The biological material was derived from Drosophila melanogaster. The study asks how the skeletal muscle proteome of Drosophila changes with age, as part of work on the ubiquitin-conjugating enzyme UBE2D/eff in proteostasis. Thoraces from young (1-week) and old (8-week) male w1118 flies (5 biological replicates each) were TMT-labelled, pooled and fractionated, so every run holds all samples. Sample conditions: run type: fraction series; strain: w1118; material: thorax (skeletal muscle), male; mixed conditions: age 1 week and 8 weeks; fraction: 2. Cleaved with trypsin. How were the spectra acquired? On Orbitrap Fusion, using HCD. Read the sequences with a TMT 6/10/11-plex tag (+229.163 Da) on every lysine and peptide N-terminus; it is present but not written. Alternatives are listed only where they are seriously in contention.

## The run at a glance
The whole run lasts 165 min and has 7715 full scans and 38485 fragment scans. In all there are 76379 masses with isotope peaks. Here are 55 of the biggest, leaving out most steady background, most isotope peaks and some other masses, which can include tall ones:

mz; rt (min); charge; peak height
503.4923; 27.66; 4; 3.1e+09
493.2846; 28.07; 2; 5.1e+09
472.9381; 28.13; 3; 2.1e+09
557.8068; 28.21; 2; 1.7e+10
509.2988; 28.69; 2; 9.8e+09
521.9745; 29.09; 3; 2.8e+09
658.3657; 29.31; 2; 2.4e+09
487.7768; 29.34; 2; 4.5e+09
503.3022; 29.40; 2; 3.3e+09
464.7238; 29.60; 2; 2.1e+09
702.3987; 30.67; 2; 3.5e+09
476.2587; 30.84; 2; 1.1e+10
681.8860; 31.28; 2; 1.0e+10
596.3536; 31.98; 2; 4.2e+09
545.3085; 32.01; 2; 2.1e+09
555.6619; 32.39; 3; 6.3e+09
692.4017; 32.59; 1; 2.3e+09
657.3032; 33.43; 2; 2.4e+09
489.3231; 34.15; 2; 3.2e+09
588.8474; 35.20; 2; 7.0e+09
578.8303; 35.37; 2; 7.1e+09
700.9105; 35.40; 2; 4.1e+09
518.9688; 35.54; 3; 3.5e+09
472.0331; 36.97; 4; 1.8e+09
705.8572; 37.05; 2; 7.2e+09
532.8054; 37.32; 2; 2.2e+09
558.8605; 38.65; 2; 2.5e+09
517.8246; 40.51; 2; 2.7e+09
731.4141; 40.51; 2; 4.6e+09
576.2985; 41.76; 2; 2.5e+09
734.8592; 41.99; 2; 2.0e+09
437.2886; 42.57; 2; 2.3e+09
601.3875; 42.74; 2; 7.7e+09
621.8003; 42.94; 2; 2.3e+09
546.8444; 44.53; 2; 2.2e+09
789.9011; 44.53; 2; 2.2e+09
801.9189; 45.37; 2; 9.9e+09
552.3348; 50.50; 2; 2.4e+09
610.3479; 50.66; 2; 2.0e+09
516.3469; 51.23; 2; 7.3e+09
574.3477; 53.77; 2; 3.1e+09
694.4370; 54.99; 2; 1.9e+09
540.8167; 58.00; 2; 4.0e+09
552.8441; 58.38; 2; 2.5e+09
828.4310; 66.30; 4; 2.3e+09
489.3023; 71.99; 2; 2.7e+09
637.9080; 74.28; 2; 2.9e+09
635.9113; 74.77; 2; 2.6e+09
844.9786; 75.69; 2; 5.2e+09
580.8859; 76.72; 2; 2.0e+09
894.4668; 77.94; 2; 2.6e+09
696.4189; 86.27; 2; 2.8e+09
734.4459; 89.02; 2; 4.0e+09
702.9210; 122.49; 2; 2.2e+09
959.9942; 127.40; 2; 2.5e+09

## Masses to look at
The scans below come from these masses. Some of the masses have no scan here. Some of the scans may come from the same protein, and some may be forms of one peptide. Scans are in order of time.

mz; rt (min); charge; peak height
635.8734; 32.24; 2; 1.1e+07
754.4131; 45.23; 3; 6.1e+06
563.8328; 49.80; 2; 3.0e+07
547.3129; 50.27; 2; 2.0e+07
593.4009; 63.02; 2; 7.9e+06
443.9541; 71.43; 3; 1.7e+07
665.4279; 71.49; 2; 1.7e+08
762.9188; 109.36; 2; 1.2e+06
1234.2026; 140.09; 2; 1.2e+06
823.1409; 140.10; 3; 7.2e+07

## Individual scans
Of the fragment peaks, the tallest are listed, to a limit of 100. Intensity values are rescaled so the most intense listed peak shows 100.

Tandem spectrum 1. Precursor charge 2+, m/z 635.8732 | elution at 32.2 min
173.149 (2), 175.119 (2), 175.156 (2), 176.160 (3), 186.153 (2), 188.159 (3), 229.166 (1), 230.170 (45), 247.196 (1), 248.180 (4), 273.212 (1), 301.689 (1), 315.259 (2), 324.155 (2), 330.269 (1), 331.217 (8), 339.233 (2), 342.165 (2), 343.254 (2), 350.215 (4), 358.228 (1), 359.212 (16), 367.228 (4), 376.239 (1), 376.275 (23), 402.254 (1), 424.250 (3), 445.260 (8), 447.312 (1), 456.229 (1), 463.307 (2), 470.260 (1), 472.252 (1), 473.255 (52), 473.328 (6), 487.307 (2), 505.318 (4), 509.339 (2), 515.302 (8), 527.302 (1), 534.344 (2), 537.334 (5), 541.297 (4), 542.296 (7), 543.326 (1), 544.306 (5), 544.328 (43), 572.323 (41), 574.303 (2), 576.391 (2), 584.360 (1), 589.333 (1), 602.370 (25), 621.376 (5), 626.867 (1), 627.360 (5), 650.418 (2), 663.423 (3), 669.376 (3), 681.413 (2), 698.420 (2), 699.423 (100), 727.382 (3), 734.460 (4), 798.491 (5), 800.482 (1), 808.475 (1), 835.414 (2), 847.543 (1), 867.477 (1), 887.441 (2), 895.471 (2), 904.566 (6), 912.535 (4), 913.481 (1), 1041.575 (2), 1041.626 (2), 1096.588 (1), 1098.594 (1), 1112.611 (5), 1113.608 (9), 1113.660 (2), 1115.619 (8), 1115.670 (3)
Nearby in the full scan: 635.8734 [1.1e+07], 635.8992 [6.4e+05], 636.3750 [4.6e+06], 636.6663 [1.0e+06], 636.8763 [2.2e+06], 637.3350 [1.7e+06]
Suggested sequence: ENVPPEK
Estimated probability: 0.99
From: Uncharacterized protein, isoform M (CG8154, M9PF57)
Fragment annotation:
m/z 699.423: y4
m/z 473.255: b2
m/z 230.170: whole tag
m/z 544.328: a3
m/z 572.323: b3
m/z 602.370: y3
m/z 376.275: y1
m/z 359.212: b1
m/z 445.260: a2
m/z 331.217: a1
m/z 798.491: y5
m/z 627.360: prec-17(2+)
m/z 505.318: y2
m/z 350.215: y4(2+)
m/z 912.535: y6
m/z 669.376: b4
m/z 895.471: b6
m/z 681.413: y4-18
m/z 324.155: int. PPE
m/z 487.307: y2-18
m/z 584.360: y3-18
m/z 626.867: prec-18(2+)
m/z 456.229: b2-17
m/z 867.477: a6

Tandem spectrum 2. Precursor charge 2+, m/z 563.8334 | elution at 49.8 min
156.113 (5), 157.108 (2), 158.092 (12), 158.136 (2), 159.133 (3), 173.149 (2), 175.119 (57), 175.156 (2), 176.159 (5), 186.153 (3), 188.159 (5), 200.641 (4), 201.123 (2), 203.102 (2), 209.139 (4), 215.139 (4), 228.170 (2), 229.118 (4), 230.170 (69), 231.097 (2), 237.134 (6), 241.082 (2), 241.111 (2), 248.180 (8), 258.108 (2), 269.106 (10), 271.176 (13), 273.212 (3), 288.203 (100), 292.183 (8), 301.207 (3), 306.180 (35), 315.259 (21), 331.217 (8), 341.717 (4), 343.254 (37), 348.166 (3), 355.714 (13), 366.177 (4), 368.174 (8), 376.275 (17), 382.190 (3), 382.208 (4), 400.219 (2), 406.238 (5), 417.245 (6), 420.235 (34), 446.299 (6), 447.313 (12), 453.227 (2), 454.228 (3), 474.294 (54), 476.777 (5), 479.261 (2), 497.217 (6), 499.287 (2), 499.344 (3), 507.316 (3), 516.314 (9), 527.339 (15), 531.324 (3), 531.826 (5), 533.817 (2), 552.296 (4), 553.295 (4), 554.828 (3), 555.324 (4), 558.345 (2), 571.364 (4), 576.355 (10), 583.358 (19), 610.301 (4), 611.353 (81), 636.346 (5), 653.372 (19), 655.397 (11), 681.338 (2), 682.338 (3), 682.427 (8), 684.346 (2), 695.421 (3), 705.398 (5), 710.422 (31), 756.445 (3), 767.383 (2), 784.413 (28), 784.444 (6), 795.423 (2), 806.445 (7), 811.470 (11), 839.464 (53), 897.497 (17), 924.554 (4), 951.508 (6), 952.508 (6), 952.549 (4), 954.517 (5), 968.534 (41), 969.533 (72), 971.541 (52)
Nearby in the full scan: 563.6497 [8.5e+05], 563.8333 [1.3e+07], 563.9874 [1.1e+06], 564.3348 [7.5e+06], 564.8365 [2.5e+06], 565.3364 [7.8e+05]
Suggested sequence: LMHVELR
Estimated probability: 0.99
From: Uncharacterized protein, isoform M (CG8154, M9PF57)
Fragment annotation:
m/z 288.203: y2
m/z 611.353: b3
m/z 230.170: whole tag
m/z 175.119: y1
m/z 474.294: b2
m/z 839.464: b5
m/z 343.254: b1
m/z 420.235: b5(2+)
m/z 710.422: b4
m/z 784.413: y6
m/z 315.259: a1
m/z 583.358: a3
m/z 653.372: y5
m/z 355.714: b4(2+)
m/z 271.176: y2-17
m/z 158.092: y1-17
m/z 811.470: a5
m/z 269.106: int. MH
m/z 516.314: y4
m/z 682.427: a4
m/z 368.174: int. MHV
m/z 237.134: int. HV
m/z 417.245: y3
m/z 446.299: a2
m/z 497.217: int. MHVE
m/z 476.777: b6(2+)
m/z 636.346: y5-17
m/z 229.118: int. VE
m/z 952.549: b6
m/z 366.177: int. HVE
m/z 209.139: int. HV-28
m/z 924.554: a6
m/z 555.324: prec-17(2+)
m/z 348.166: int. HVE-18
m/z 554.828: prec-18(2+)
m/z 479.261: int. HVEL
m/z 157.108: y1-18
m/z 767.383: y6-17
m/z 499.287: y4-17
m/z 400.219: y3-17
m/z 241.111: int. MH-28
m/z 201.123: int. VE-28
Probably co-isolated: TPVQEVTEEAK, charge 3, m/z 563.65; its peaks: y1 376.275, y2 447.313, b3 527.339, y3 576.355, b4 655.397, y4 705.398, b5 784.444, y5 806.445

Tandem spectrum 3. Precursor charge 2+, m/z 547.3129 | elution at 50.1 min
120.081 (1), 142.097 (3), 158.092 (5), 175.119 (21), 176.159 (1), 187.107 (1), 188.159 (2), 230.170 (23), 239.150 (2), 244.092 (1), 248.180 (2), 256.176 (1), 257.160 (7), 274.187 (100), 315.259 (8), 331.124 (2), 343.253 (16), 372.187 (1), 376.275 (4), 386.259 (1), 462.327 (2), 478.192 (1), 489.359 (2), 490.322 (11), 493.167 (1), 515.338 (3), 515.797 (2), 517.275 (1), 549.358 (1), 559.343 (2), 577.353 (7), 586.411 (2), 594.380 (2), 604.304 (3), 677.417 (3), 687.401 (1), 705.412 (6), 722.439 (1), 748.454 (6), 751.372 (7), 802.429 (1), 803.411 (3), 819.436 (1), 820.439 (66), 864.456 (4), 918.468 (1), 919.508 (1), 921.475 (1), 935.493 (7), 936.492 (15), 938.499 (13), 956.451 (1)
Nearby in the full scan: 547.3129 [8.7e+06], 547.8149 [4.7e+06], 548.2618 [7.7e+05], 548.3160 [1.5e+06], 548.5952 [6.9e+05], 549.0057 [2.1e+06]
Suggested sequence: LFSQDVR
Estimated probability: 0.99
From: Uncharacterized protein, isoform C (anon-WO0118547.268, A0A0S0WGR0)
Fragment annotation:
m/z 274.187: y2
m/z 820.439: b5
m/z 230.170: whole tag
m/z 175.119: y1
m/z 343.253: b1
m/z 490.322: b2
m/z 315.259: a1
m/z 577.353: b3
m/z 257.160: y2-17
m/z 751.372: y6
m/z 705.412: b4
m/z 158.092: y1-17
m/z 677.417: a4
m/z 604.304: y5
m/z 803.411: b5-17
m/z 462.327: a2
m/z 559.343: b3-18
m/z 331.124: int. SQD
m/z 687.401: b4-18
m/z 478.192: int. FSQD
m/z 802.429: b5-18
m/z 549.358: a3
m/z 120.081: immonium F
m/z 372.187: y3-17
m/z 244.092: int. QD
m/z 919.508: b6
m/z 517.275: y4
m/z 256.176: y2-18

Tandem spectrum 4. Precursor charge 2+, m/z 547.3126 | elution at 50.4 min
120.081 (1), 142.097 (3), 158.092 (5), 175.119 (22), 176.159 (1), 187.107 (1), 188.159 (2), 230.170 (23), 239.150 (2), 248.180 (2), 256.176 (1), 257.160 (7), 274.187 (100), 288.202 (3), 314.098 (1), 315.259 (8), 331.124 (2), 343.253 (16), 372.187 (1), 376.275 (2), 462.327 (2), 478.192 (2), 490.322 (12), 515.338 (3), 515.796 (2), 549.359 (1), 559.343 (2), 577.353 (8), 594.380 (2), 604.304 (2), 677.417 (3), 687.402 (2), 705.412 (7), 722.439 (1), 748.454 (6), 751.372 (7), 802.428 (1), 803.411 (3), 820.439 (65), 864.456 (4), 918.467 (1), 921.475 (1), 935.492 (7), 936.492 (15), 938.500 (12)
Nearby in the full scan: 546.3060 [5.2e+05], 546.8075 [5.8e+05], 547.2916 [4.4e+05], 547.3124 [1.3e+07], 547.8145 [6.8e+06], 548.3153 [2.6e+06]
Same precursor as scan 3 and at about the same time. The peaks in common include that scan's b2, b3, b4, b5, y1, y2, y5 and y6.
Suggested sequence: LFSQDVR
Estimated probability: 0.99
From: Uncharacterized protein, isoform C (anon-WO0118547.268, A0A0S0WGR0)
Fragment annotation:
m/z 274.187: y2
m/z 820.439: b5
m/z 230.170: whole tag
m/z 175.119: y1
m/z 343.253: b1
m/z 490.322: b2
m/z 315.259: a1
m/z 577.353: b3
m/z 751.372: y6
m/z 257.160: y2-17
m/z 705.412: b4
m/z 158.092: y1-17
m/z 677.417: a4
m/z 803.411: b5-17
m/z 462.327: a2
m/z 604.304: y5
m/z 559.343: b3-18
m/z 331.124: int. SQD
m/z 478.192: int. FSQD
m/z 687.402: b4-18
m/z 549.359: a3
m/z 372.187: y3-17
m/z 802.428: b5-18
m/z 120.081: immonium F
m/z 256.176: y2-18

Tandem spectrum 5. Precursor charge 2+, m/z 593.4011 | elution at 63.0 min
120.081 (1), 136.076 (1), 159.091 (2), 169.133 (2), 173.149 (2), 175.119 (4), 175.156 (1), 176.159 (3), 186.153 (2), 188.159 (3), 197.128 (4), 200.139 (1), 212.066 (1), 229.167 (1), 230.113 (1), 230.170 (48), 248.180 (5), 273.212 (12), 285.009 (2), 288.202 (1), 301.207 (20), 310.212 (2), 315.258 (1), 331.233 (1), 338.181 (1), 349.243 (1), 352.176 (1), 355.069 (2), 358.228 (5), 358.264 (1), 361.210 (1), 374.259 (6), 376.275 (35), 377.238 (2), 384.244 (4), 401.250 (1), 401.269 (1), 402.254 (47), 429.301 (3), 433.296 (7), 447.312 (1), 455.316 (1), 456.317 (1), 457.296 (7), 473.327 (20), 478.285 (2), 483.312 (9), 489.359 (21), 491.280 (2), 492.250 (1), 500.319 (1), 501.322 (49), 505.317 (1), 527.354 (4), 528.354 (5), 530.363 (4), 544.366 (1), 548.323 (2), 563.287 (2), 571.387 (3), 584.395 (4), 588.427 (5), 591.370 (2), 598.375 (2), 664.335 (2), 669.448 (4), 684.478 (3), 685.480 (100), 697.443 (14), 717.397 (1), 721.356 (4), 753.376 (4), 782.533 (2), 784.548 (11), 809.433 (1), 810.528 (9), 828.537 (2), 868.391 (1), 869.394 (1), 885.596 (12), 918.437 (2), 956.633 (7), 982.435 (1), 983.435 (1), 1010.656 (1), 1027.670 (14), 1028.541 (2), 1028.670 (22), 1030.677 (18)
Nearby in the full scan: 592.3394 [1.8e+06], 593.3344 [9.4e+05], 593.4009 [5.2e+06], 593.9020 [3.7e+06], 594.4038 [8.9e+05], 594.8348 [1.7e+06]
Suggested sequence: ATVPVIK
Estimated probability: 0.99
From: Terminal uridylyltransferase Tailor (Tailor, Q9VI58)
Fragment annotation:
m/z 685.480: y4
m/z 501.322: b3
m/z 230.170: whole tag
m/z 402.254: b2
m/z 376.275: y1
m/z 489.359: y2
m/z 473.327: a3
m/z 301.207: b1
m/z 697.443: b5
m/z 885.596: y6
m/z 273.212: a1
m/z 784.548: y5
m/z 810.528: b6
m/z 483.312: b3-18
m/z 374.259: a2
m/z 588.427: y3
m/z 384.244: b2-18
m/z 584.395: prec-18(2+)
m/z 197.128: int. VP
m/z 669.448: a5
m/z 598.375: b4
m/z 782.533: a6
m/z 310.212: int. PVI
m/z 169.133: int. VP-28
m/z 358.264: y1-18

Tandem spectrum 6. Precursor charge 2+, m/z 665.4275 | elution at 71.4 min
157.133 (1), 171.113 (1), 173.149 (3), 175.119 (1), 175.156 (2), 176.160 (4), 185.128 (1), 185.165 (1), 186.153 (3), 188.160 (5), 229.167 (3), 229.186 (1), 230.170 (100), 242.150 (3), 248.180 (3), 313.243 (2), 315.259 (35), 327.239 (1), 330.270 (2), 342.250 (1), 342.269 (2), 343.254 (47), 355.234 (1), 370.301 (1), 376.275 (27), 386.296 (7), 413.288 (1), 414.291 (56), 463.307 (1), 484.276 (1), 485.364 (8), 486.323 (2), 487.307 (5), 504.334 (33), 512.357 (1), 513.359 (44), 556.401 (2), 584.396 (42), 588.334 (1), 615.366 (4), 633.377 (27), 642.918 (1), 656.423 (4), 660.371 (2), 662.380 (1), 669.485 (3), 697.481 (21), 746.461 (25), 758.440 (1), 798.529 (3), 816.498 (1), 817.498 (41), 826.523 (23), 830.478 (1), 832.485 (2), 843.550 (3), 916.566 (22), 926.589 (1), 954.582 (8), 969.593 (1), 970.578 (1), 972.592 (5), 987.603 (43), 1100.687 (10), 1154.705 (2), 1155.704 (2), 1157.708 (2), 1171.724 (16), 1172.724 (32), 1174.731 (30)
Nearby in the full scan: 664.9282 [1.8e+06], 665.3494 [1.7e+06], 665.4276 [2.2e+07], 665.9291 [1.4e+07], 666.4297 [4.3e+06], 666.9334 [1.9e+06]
Suggested sequence: IAVALEQK
Estimated probability: 0.99
From: Uncharacterized protein, isoform M (CG8154, M9PF57)
Fragment annotation:
m/z 230.170: whole tag
m/z 414.291: b2
m/z 343.254: b1
m/z 513.359: b3
m/z 987.603: y7
m/z 584.396: b4
m/z 817.498: y5
m/z 315.259: a1
m/z 504.334: y2
m/z 376.275: y1
m/z 633.377: y3
m/z 746.461: y4
m/z 826.523: b6
m/z 916.566: y6
m/z 697.481: b5
m/z 485.364: a3
m/z 954.582: b7
m/z 386.296: a2
m/z 487.307: y2-17
m/z 615.366: y3-18
m/z 656.423: prec-18(2+)
m/z 242.150: int. AVA
m/z 798.529: a6
m/z 669.485: a5
m/z 556.401: a4
m/z 486.323: y2-18
m/z 171.113: int. AV
m/z 355.234: int. AVAL
m/z 926.589: a7
m/z 185.128: int. AL
m/z 157.133: int. AL-28
m/z 969.593: y7-18
m/z 970.578: y7-17

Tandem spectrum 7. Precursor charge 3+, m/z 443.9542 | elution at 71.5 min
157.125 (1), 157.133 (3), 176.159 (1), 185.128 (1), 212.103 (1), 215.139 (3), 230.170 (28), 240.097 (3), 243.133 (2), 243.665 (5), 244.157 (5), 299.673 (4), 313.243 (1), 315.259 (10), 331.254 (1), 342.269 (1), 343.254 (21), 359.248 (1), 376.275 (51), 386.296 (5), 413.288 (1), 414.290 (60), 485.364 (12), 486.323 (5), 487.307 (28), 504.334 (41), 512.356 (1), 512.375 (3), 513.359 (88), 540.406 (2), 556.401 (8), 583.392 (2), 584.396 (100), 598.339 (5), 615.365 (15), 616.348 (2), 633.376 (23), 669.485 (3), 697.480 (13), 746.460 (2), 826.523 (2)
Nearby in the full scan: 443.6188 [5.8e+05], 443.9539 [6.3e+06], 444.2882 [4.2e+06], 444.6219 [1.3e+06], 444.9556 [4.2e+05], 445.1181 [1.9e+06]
Same neutral mass as scan 6, in a different charge state and at about the same time. Recurring here: that scan's b3, b4, b5, b6, y1, y2, y3 and y4.
Suggested sequence: IAVALEQK
Estimated probability: 0.99
From: Uncharacterized protein, isoform M (CG8154, M9PF57)
Fragment annotation:
m/z 584.396: b4
m/z 513.359: b3
m/z 414.290: b2
m/z 376.275: y1
m/z 504.334: y2
m/z 230.170: whole tag
m/z 487.307: y2-17
m/z 633.376: y3
m/z 343.254: b1
m/z 615.365: y3-18
m/z 697.480: b5
m/z 485.364: a3
m/z 315.259: a1
m/z 556.401: a4
m/z 244.157: y2-17(2+)
m/z 386.296: a2
m/z 486.323: y2-18
m/z 215.139: int. LE-28
m/z 157.133: int. AL-28
m/z 669.485: a5
m/z 746.460: y4
m/z 243.133: int. LE
m/z 826.523: b6
m/z 616.348: y3-17
m/z 359.248: y1-17
m/z 185.128: int. AL

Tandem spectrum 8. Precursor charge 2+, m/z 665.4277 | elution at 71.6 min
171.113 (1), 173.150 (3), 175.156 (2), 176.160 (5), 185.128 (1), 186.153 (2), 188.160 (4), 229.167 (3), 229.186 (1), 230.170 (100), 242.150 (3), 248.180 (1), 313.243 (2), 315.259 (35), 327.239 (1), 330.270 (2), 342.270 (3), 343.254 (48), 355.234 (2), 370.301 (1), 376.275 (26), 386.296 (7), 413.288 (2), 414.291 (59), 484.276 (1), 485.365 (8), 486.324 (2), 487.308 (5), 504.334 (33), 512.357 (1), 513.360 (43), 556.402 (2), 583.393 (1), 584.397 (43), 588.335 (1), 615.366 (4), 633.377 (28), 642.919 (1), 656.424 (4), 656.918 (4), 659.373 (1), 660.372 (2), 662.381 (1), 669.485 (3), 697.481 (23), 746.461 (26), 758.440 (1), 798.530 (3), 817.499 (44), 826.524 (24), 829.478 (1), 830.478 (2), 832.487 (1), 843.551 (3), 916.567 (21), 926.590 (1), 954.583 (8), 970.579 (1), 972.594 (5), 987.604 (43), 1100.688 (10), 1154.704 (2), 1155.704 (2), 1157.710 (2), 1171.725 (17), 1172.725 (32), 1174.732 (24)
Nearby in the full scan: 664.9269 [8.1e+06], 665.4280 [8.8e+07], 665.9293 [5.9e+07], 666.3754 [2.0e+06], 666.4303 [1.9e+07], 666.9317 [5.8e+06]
The same neutral mass as scan 7, in a different charge state and at about the same time. Shared peaks include scan 7's b3, b4, b5, b6, y1, y2, y3 and y4.
Suggested sequence: IAVALEQK
Estimated probability: 0.99
From: Uncharacterized protein, isoform M (CG8154, M9PF57)
Fragment annotation:
m/z 230.170: whole tag
m/z 414.291: b2
m/z 343.254: b1
m/z 817.499: y5
m/z 513.360: b3
m/z 987.604: y7
m/z 584.397: b4
m/z 315.259: a1
m/z 504.334: y2
m/z 633.377: y3
m/z 746.461: y4
m/z 376.275: y1
m/z 826.524: b6
m/z 697.481: b5
m/z 916.567: y6
m/z 485.365: a3
m/z 954.583: b7
m/z 386.296: a2
m/z 487.308: y2-17
m/z 615.366: y3-18
m/z 656.918: prec-17(2+)
m/z 656.424: prec-18(2+)
m/z 798.530: a6
m/z 242.150: int. AVA
m/z 669.485: a5
m/z 556.402: a4
m/z 486.324: y2-18
m/z 355.234: int. AVAL
m/z 171.113: int. AV
m/z 926.590: a7
m/z 185.128: int. AL
m/z 970.579: y7-17

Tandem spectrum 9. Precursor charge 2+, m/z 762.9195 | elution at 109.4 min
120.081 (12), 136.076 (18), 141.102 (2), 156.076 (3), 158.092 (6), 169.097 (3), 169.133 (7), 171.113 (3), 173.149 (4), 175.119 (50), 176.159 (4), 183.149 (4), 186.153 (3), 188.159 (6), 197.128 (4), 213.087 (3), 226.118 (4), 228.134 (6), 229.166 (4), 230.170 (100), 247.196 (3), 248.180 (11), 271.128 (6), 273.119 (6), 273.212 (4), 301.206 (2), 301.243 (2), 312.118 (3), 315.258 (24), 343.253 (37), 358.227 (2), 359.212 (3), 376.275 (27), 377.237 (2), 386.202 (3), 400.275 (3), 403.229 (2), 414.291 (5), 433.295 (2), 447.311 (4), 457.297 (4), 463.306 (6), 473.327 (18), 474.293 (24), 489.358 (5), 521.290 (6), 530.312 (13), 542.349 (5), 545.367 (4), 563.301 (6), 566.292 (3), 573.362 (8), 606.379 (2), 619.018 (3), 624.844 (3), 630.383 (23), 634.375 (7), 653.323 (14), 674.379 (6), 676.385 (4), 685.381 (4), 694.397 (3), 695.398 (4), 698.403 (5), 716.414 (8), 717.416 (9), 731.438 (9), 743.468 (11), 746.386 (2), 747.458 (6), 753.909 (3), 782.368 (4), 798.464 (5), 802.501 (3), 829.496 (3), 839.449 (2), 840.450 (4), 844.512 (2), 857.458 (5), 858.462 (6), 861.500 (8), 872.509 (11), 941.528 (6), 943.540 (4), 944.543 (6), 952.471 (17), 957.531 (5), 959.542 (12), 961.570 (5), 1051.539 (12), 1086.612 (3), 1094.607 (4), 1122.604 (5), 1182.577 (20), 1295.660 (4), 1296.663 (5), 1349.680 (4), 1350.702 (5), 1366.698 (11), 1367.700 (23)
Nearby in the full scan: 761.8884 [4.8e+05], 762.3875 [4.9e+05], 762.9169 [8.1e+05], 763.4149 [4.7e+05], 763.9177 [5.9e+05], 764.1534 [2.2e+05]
Suggested sequence: IMVGIESYLDR
Estimated probability: 0.99
From: Terminal uridylyltransferase Tailor (Tailor, Q9VI58)
Fragment annotation:
m/z 230.170: whole tag
m/z 175.119: y1
m/z 343.253: b1
m/z 315.258: a1
m/z 474.293: b2
m/z 630.383: b4
m/z 1182.577: y10
m/z 136.076: immonium Y
m/z 952.471: y8
m/z 653.323: y5
m/z 1051.539: y9
m/z 959.542: b7
m/z 872.509: b6
m/z 743.468: b5
m/z 573.362: b3
m/z 273.119: y2-17
m/z 158.092: y1-17
m/z 941.528: b7-18
m/z 1122.604: b8
m/z 782.368: y6
m/z 545.367: a3
m/z 1094.607: a8
m/z 386.202: y3-17
m/z 566.292: y4
m/z 753.909: prec-18(2+)
m/z 403.229: y3
m/z 844.512: a6

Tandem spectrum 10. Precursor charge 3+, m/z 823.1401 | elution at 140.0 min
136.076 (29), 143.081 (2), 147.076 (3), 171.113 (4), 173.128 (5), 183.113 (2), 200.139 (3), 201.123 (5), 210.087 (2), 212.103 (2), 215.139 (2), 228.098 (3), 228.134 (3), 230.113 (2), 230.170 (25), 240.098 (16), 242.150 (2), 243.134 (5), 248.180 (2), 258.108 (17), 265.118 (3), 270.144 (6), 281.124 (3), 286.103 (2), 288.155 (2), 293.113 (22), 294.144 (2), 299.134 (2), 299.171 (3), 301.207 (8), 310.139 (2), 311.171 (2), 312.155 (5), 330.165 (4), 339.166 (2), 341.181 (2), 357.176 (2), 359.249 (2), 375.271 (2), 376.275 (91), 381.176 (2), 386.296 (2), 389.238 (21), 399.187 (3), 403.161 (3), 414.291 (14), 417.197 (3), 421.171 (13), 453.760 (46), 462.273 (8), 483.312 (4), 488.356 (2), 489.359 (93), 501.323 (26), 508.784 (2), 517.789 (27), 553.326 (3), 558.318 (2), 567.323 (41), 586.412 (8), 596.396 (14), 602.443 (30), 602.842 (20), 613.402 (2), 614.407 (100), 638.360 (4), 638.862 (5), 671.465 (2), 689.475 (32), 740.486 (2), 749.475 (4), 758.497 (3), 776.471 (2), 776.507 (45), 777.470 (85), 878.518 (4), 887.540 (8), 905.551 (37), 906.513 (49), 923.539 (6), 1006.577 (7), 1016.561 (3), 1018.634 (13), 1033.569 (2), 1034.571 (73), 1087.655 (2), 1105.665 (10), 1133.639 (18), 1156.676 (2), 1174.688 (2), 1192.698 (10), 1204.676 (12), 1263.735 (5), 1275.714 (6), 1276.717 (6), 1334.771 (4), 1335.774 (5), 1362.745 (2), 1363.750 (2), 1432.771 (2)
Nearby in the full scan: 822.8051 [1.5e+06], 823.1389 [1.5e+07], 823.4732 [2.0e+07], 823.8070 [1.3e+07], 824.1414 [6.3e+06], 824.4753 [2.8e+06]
Suggested sequence: AISIYEQVAASSLESSLLK
Estimated probability: 0.99
From: Alpha-soluble NSF attachment protein (alphaSnap, Q23983)
Fragment annotation:
m/z 614.407: b4
m/z 489.359: y2
m/z 376.275: y1
m/z 777.470: b5
m/z 1034.571: b7
m/z 906.513: b6
m/z 776.507: y5
m/z 905.551: y6
m/z 689.475: y4
m/z 602.443: y3
m/z 136.076: immonium Y
m/z 501.323: b3
m/z 230.170: whole tag
m/z 293.113: int. YE
m/z 1133.639: b8
m/z 258.108: int. EQ
m/z 240.098: int. EQ-18
m/z 414.291: b2
m/z 596.396: b4-18
m/z 421.171: int. YEQ
m/z 1018.634: y7
m/z 1204.676: b9
m/z 1192.698: y9
m/z 1105.665: y8
m/z 301.207: b1
m/z 586.412: a4
m/z 887.540: y6-18
m/z 1006.577: a7
m/z 270.144: int. SSL-18
m/z 1276.717: b10 13C
m/z 1275.714: b10
m/z 173.128: int. IS-28
m/z 1263.735: y10
m/z 243.134: int. LE
m/z 1335.774: y11 13C
m/z 201.123: int. IS
m/z 312.155: int. SLE-18
m/z 1334.771: y11
m/z 878.518: a6
m/z 483.312: b3-18
m/z 171.113: int. VA
m/z 749.475: a5
m/z 330.165: int. SLE
m/z 200.139: int. QV-28
m/z 228.134: int. QV
m/z 417.197: int. SSLE
m/z 265.118: int. YE-28
m/z 403.161: int. YEQ-18
m/z 299.171: int. QVA
m/z 758.497: y5-18
m/z 1016.561: b7-18
m/z 212.103: int. AAS-18
m/z 288.155: int. SSL
m/z 143.081: int. AA
m/z 183.113: int. IS-18
m/z 242.150: int. VAA
m/z 339.166: int. EQV-18
m/z 386.296: a2
m/z 671.465: y4-18
m/z 230.113: int. AAS
m/z 359.249: y1-17
m/z 1174.688: y9-18
m/z 215.139: int. LE-28
m/z 357.176: int. EQV
m/z 1363.750: b11 13C
m/z 1087.655: y8-18
m/z 1362.745: b11

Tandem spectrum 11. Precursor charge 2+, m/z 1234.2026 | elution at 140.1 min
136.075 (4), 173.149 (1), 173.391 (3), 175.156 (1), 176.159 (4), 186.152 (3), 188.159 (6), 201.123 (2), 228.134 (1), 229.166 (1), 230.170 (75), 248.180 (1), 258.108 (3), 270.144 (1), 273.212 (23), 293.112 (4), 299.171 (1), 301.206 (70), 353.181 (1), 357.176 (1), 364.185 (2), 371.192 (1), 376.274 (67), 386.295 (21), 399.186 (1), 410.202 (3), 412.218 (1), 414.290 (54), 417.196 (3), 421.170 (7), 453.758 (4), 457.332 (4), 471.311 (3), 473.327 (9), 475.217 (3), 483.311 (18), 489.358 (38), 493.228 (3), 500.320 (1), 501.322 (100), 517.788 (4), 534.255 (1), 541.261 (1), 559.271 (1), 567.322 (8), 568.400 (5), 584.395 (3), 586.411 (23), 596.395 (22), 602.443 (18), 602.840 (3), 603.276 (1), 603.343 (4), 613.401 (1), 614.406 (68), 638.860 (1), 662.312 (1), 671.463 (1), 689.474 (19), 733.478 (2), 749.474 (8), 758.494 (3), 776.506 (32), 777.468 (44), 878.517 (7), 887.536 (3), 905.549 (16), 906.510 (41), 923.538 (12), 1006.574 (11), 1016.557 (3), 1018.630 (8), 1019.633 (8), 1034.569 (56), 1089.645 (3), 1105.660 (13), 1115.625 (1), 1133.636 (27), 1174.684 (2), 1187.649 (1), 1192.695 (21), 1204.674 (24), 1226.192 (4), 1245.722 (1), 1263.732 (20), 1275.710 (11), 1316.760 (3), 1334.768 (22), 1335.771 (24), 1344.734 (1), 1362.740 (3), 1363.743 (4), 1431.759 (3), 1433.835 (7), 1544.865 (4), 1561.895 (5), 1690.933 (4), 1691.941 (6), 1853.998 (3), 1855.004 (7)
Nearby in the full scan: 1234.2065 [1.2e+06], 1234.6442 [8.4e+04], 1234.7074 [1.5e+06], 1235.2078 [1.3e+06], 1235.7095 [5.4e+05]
The same neutral mass as scan 10, in a different charge state and at about the same time. Recurring here: that scan's y4, y5, y6, y7, y8, y9, y10 and y11.
Suggested sequence: AISIYEQVAASSLESSLLK
Estimated probability: 0.99
From: Alpha-soluble NSF attachment protein (alphaSnap, Q23983)
Fragment annotation:
m/z 501.322: b3
m/z 230.170: whole tag
m/z 301.206: b1
m/z 614.406: b4
m/z 376.274: y1
m/z 1034.569: b7
m/z 414.290: b2
m/z 777.468: b5
m/z 906.510: b6
m/z 489.358: y2
m/z 776.506: y5
m/z 1133.636: b8
m/z 1335.771: y11 13C
m/z 1204.674: b9
m/z 273.212: a1
m/z 586.411: a4
m/z 596.395: b4-18
m/z 1334.768: y11
m/z 1192.695: y9
m/z 386.295: a2
m/z 1263.732: y10
m/z 689.474: y4
m/z 483.311: b3-18
m/z 602.443: y3
m/z 905.549: y6
m/z 1105.660: y8
m/z 1275.710: b10
m/z 1006.574: a7
m/z 473.327: a3
m/z 749.474: a5
m/z 1019.633: y7 13C
m/z 1018.630: y7
m/z 1855.004: y15 13C
m/z 1433.835: y12
m/z 421.170: int. YEQ
m/z 878.517: a6
m/z 1691.941: y14 13C
m/z 1561.895: y13
m/z 293.112: int. YE
m/z 1363.743: b11 13C
m/z 1690.933: y14
m/z 136.075: immonium Y
m/z 1853.998: y15
m/z 887.536: y6-18
m/z 758.494: y5-18
m/z 1362.740: b11
m/z 1431.759: b12-18
m/z 417.196: int. SSLE
m/z 258.108: int. EQ
m/z 1316.760: y11-18
m/z 493.228: int. SIYE
m/z 1016.557: b7-18
m/z 201.123: int. IS
m/z 364.185: int. SIY
m/z 1174.684: y9-18
m/z 671.463: y4-18
m/z 1245.722: y10-18
m/z 1115.625: b8-18
m/z 1344.734: b11-18
m/z 534.255: int. IYEQ
m/z 299.171: int. QVA
m/z 1187.649: b9-17
m/z 357.176: int. EQV
m/z 228.134: int. QV

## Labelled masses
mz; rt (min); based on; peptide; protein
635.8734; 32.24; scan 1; ENVPPEK; Uncharacterized protein, isoform M (M9PF57)
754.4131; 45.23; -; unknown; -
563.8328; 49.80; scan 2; LMHVELR; Uncharacterized protein, isoform M (M9PF57)
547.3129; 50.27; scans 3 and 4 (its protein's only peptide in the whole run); LFSQDVR; Uncharacterized protein, isoform C (A0A0S0WGR0) (rests on one peptide)
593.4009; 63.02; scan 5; ATVPVIK; Tailor
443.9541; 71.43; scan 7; IAVALEQK; Uncharacterized protein, isoform M (M9PF57)
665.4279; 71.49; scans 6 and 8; IAVALEQK; Uncharacterized protein, isoform M (M9PF57)
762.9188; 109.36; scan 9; IMVGIESYLDR; Tailor
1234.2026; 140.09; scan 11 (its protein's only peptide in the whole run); AISIYEQVAASSLESSLLK; alphaSnap (rests on one peptide)
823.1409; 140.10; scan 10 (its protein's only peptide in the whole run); AISIYEQVAASSLESSLLK; alphaSnap (rests on one peptide)

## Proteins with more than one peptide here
- Scans 1, 2, 6, 7 and 8: 3 peptides of Uncharacterized protein, isoform M (CG8154, M9PF57). These scans cover residues 671-678, 684-690 and 909-915 of its 1385 residues.
- Scans 5 and 9: 2 peptides of Terminal uridylyltransferase Tailor (Tailor, Q9VI58). These scans cover residues 104-114 and 446-452 of its 560 residues.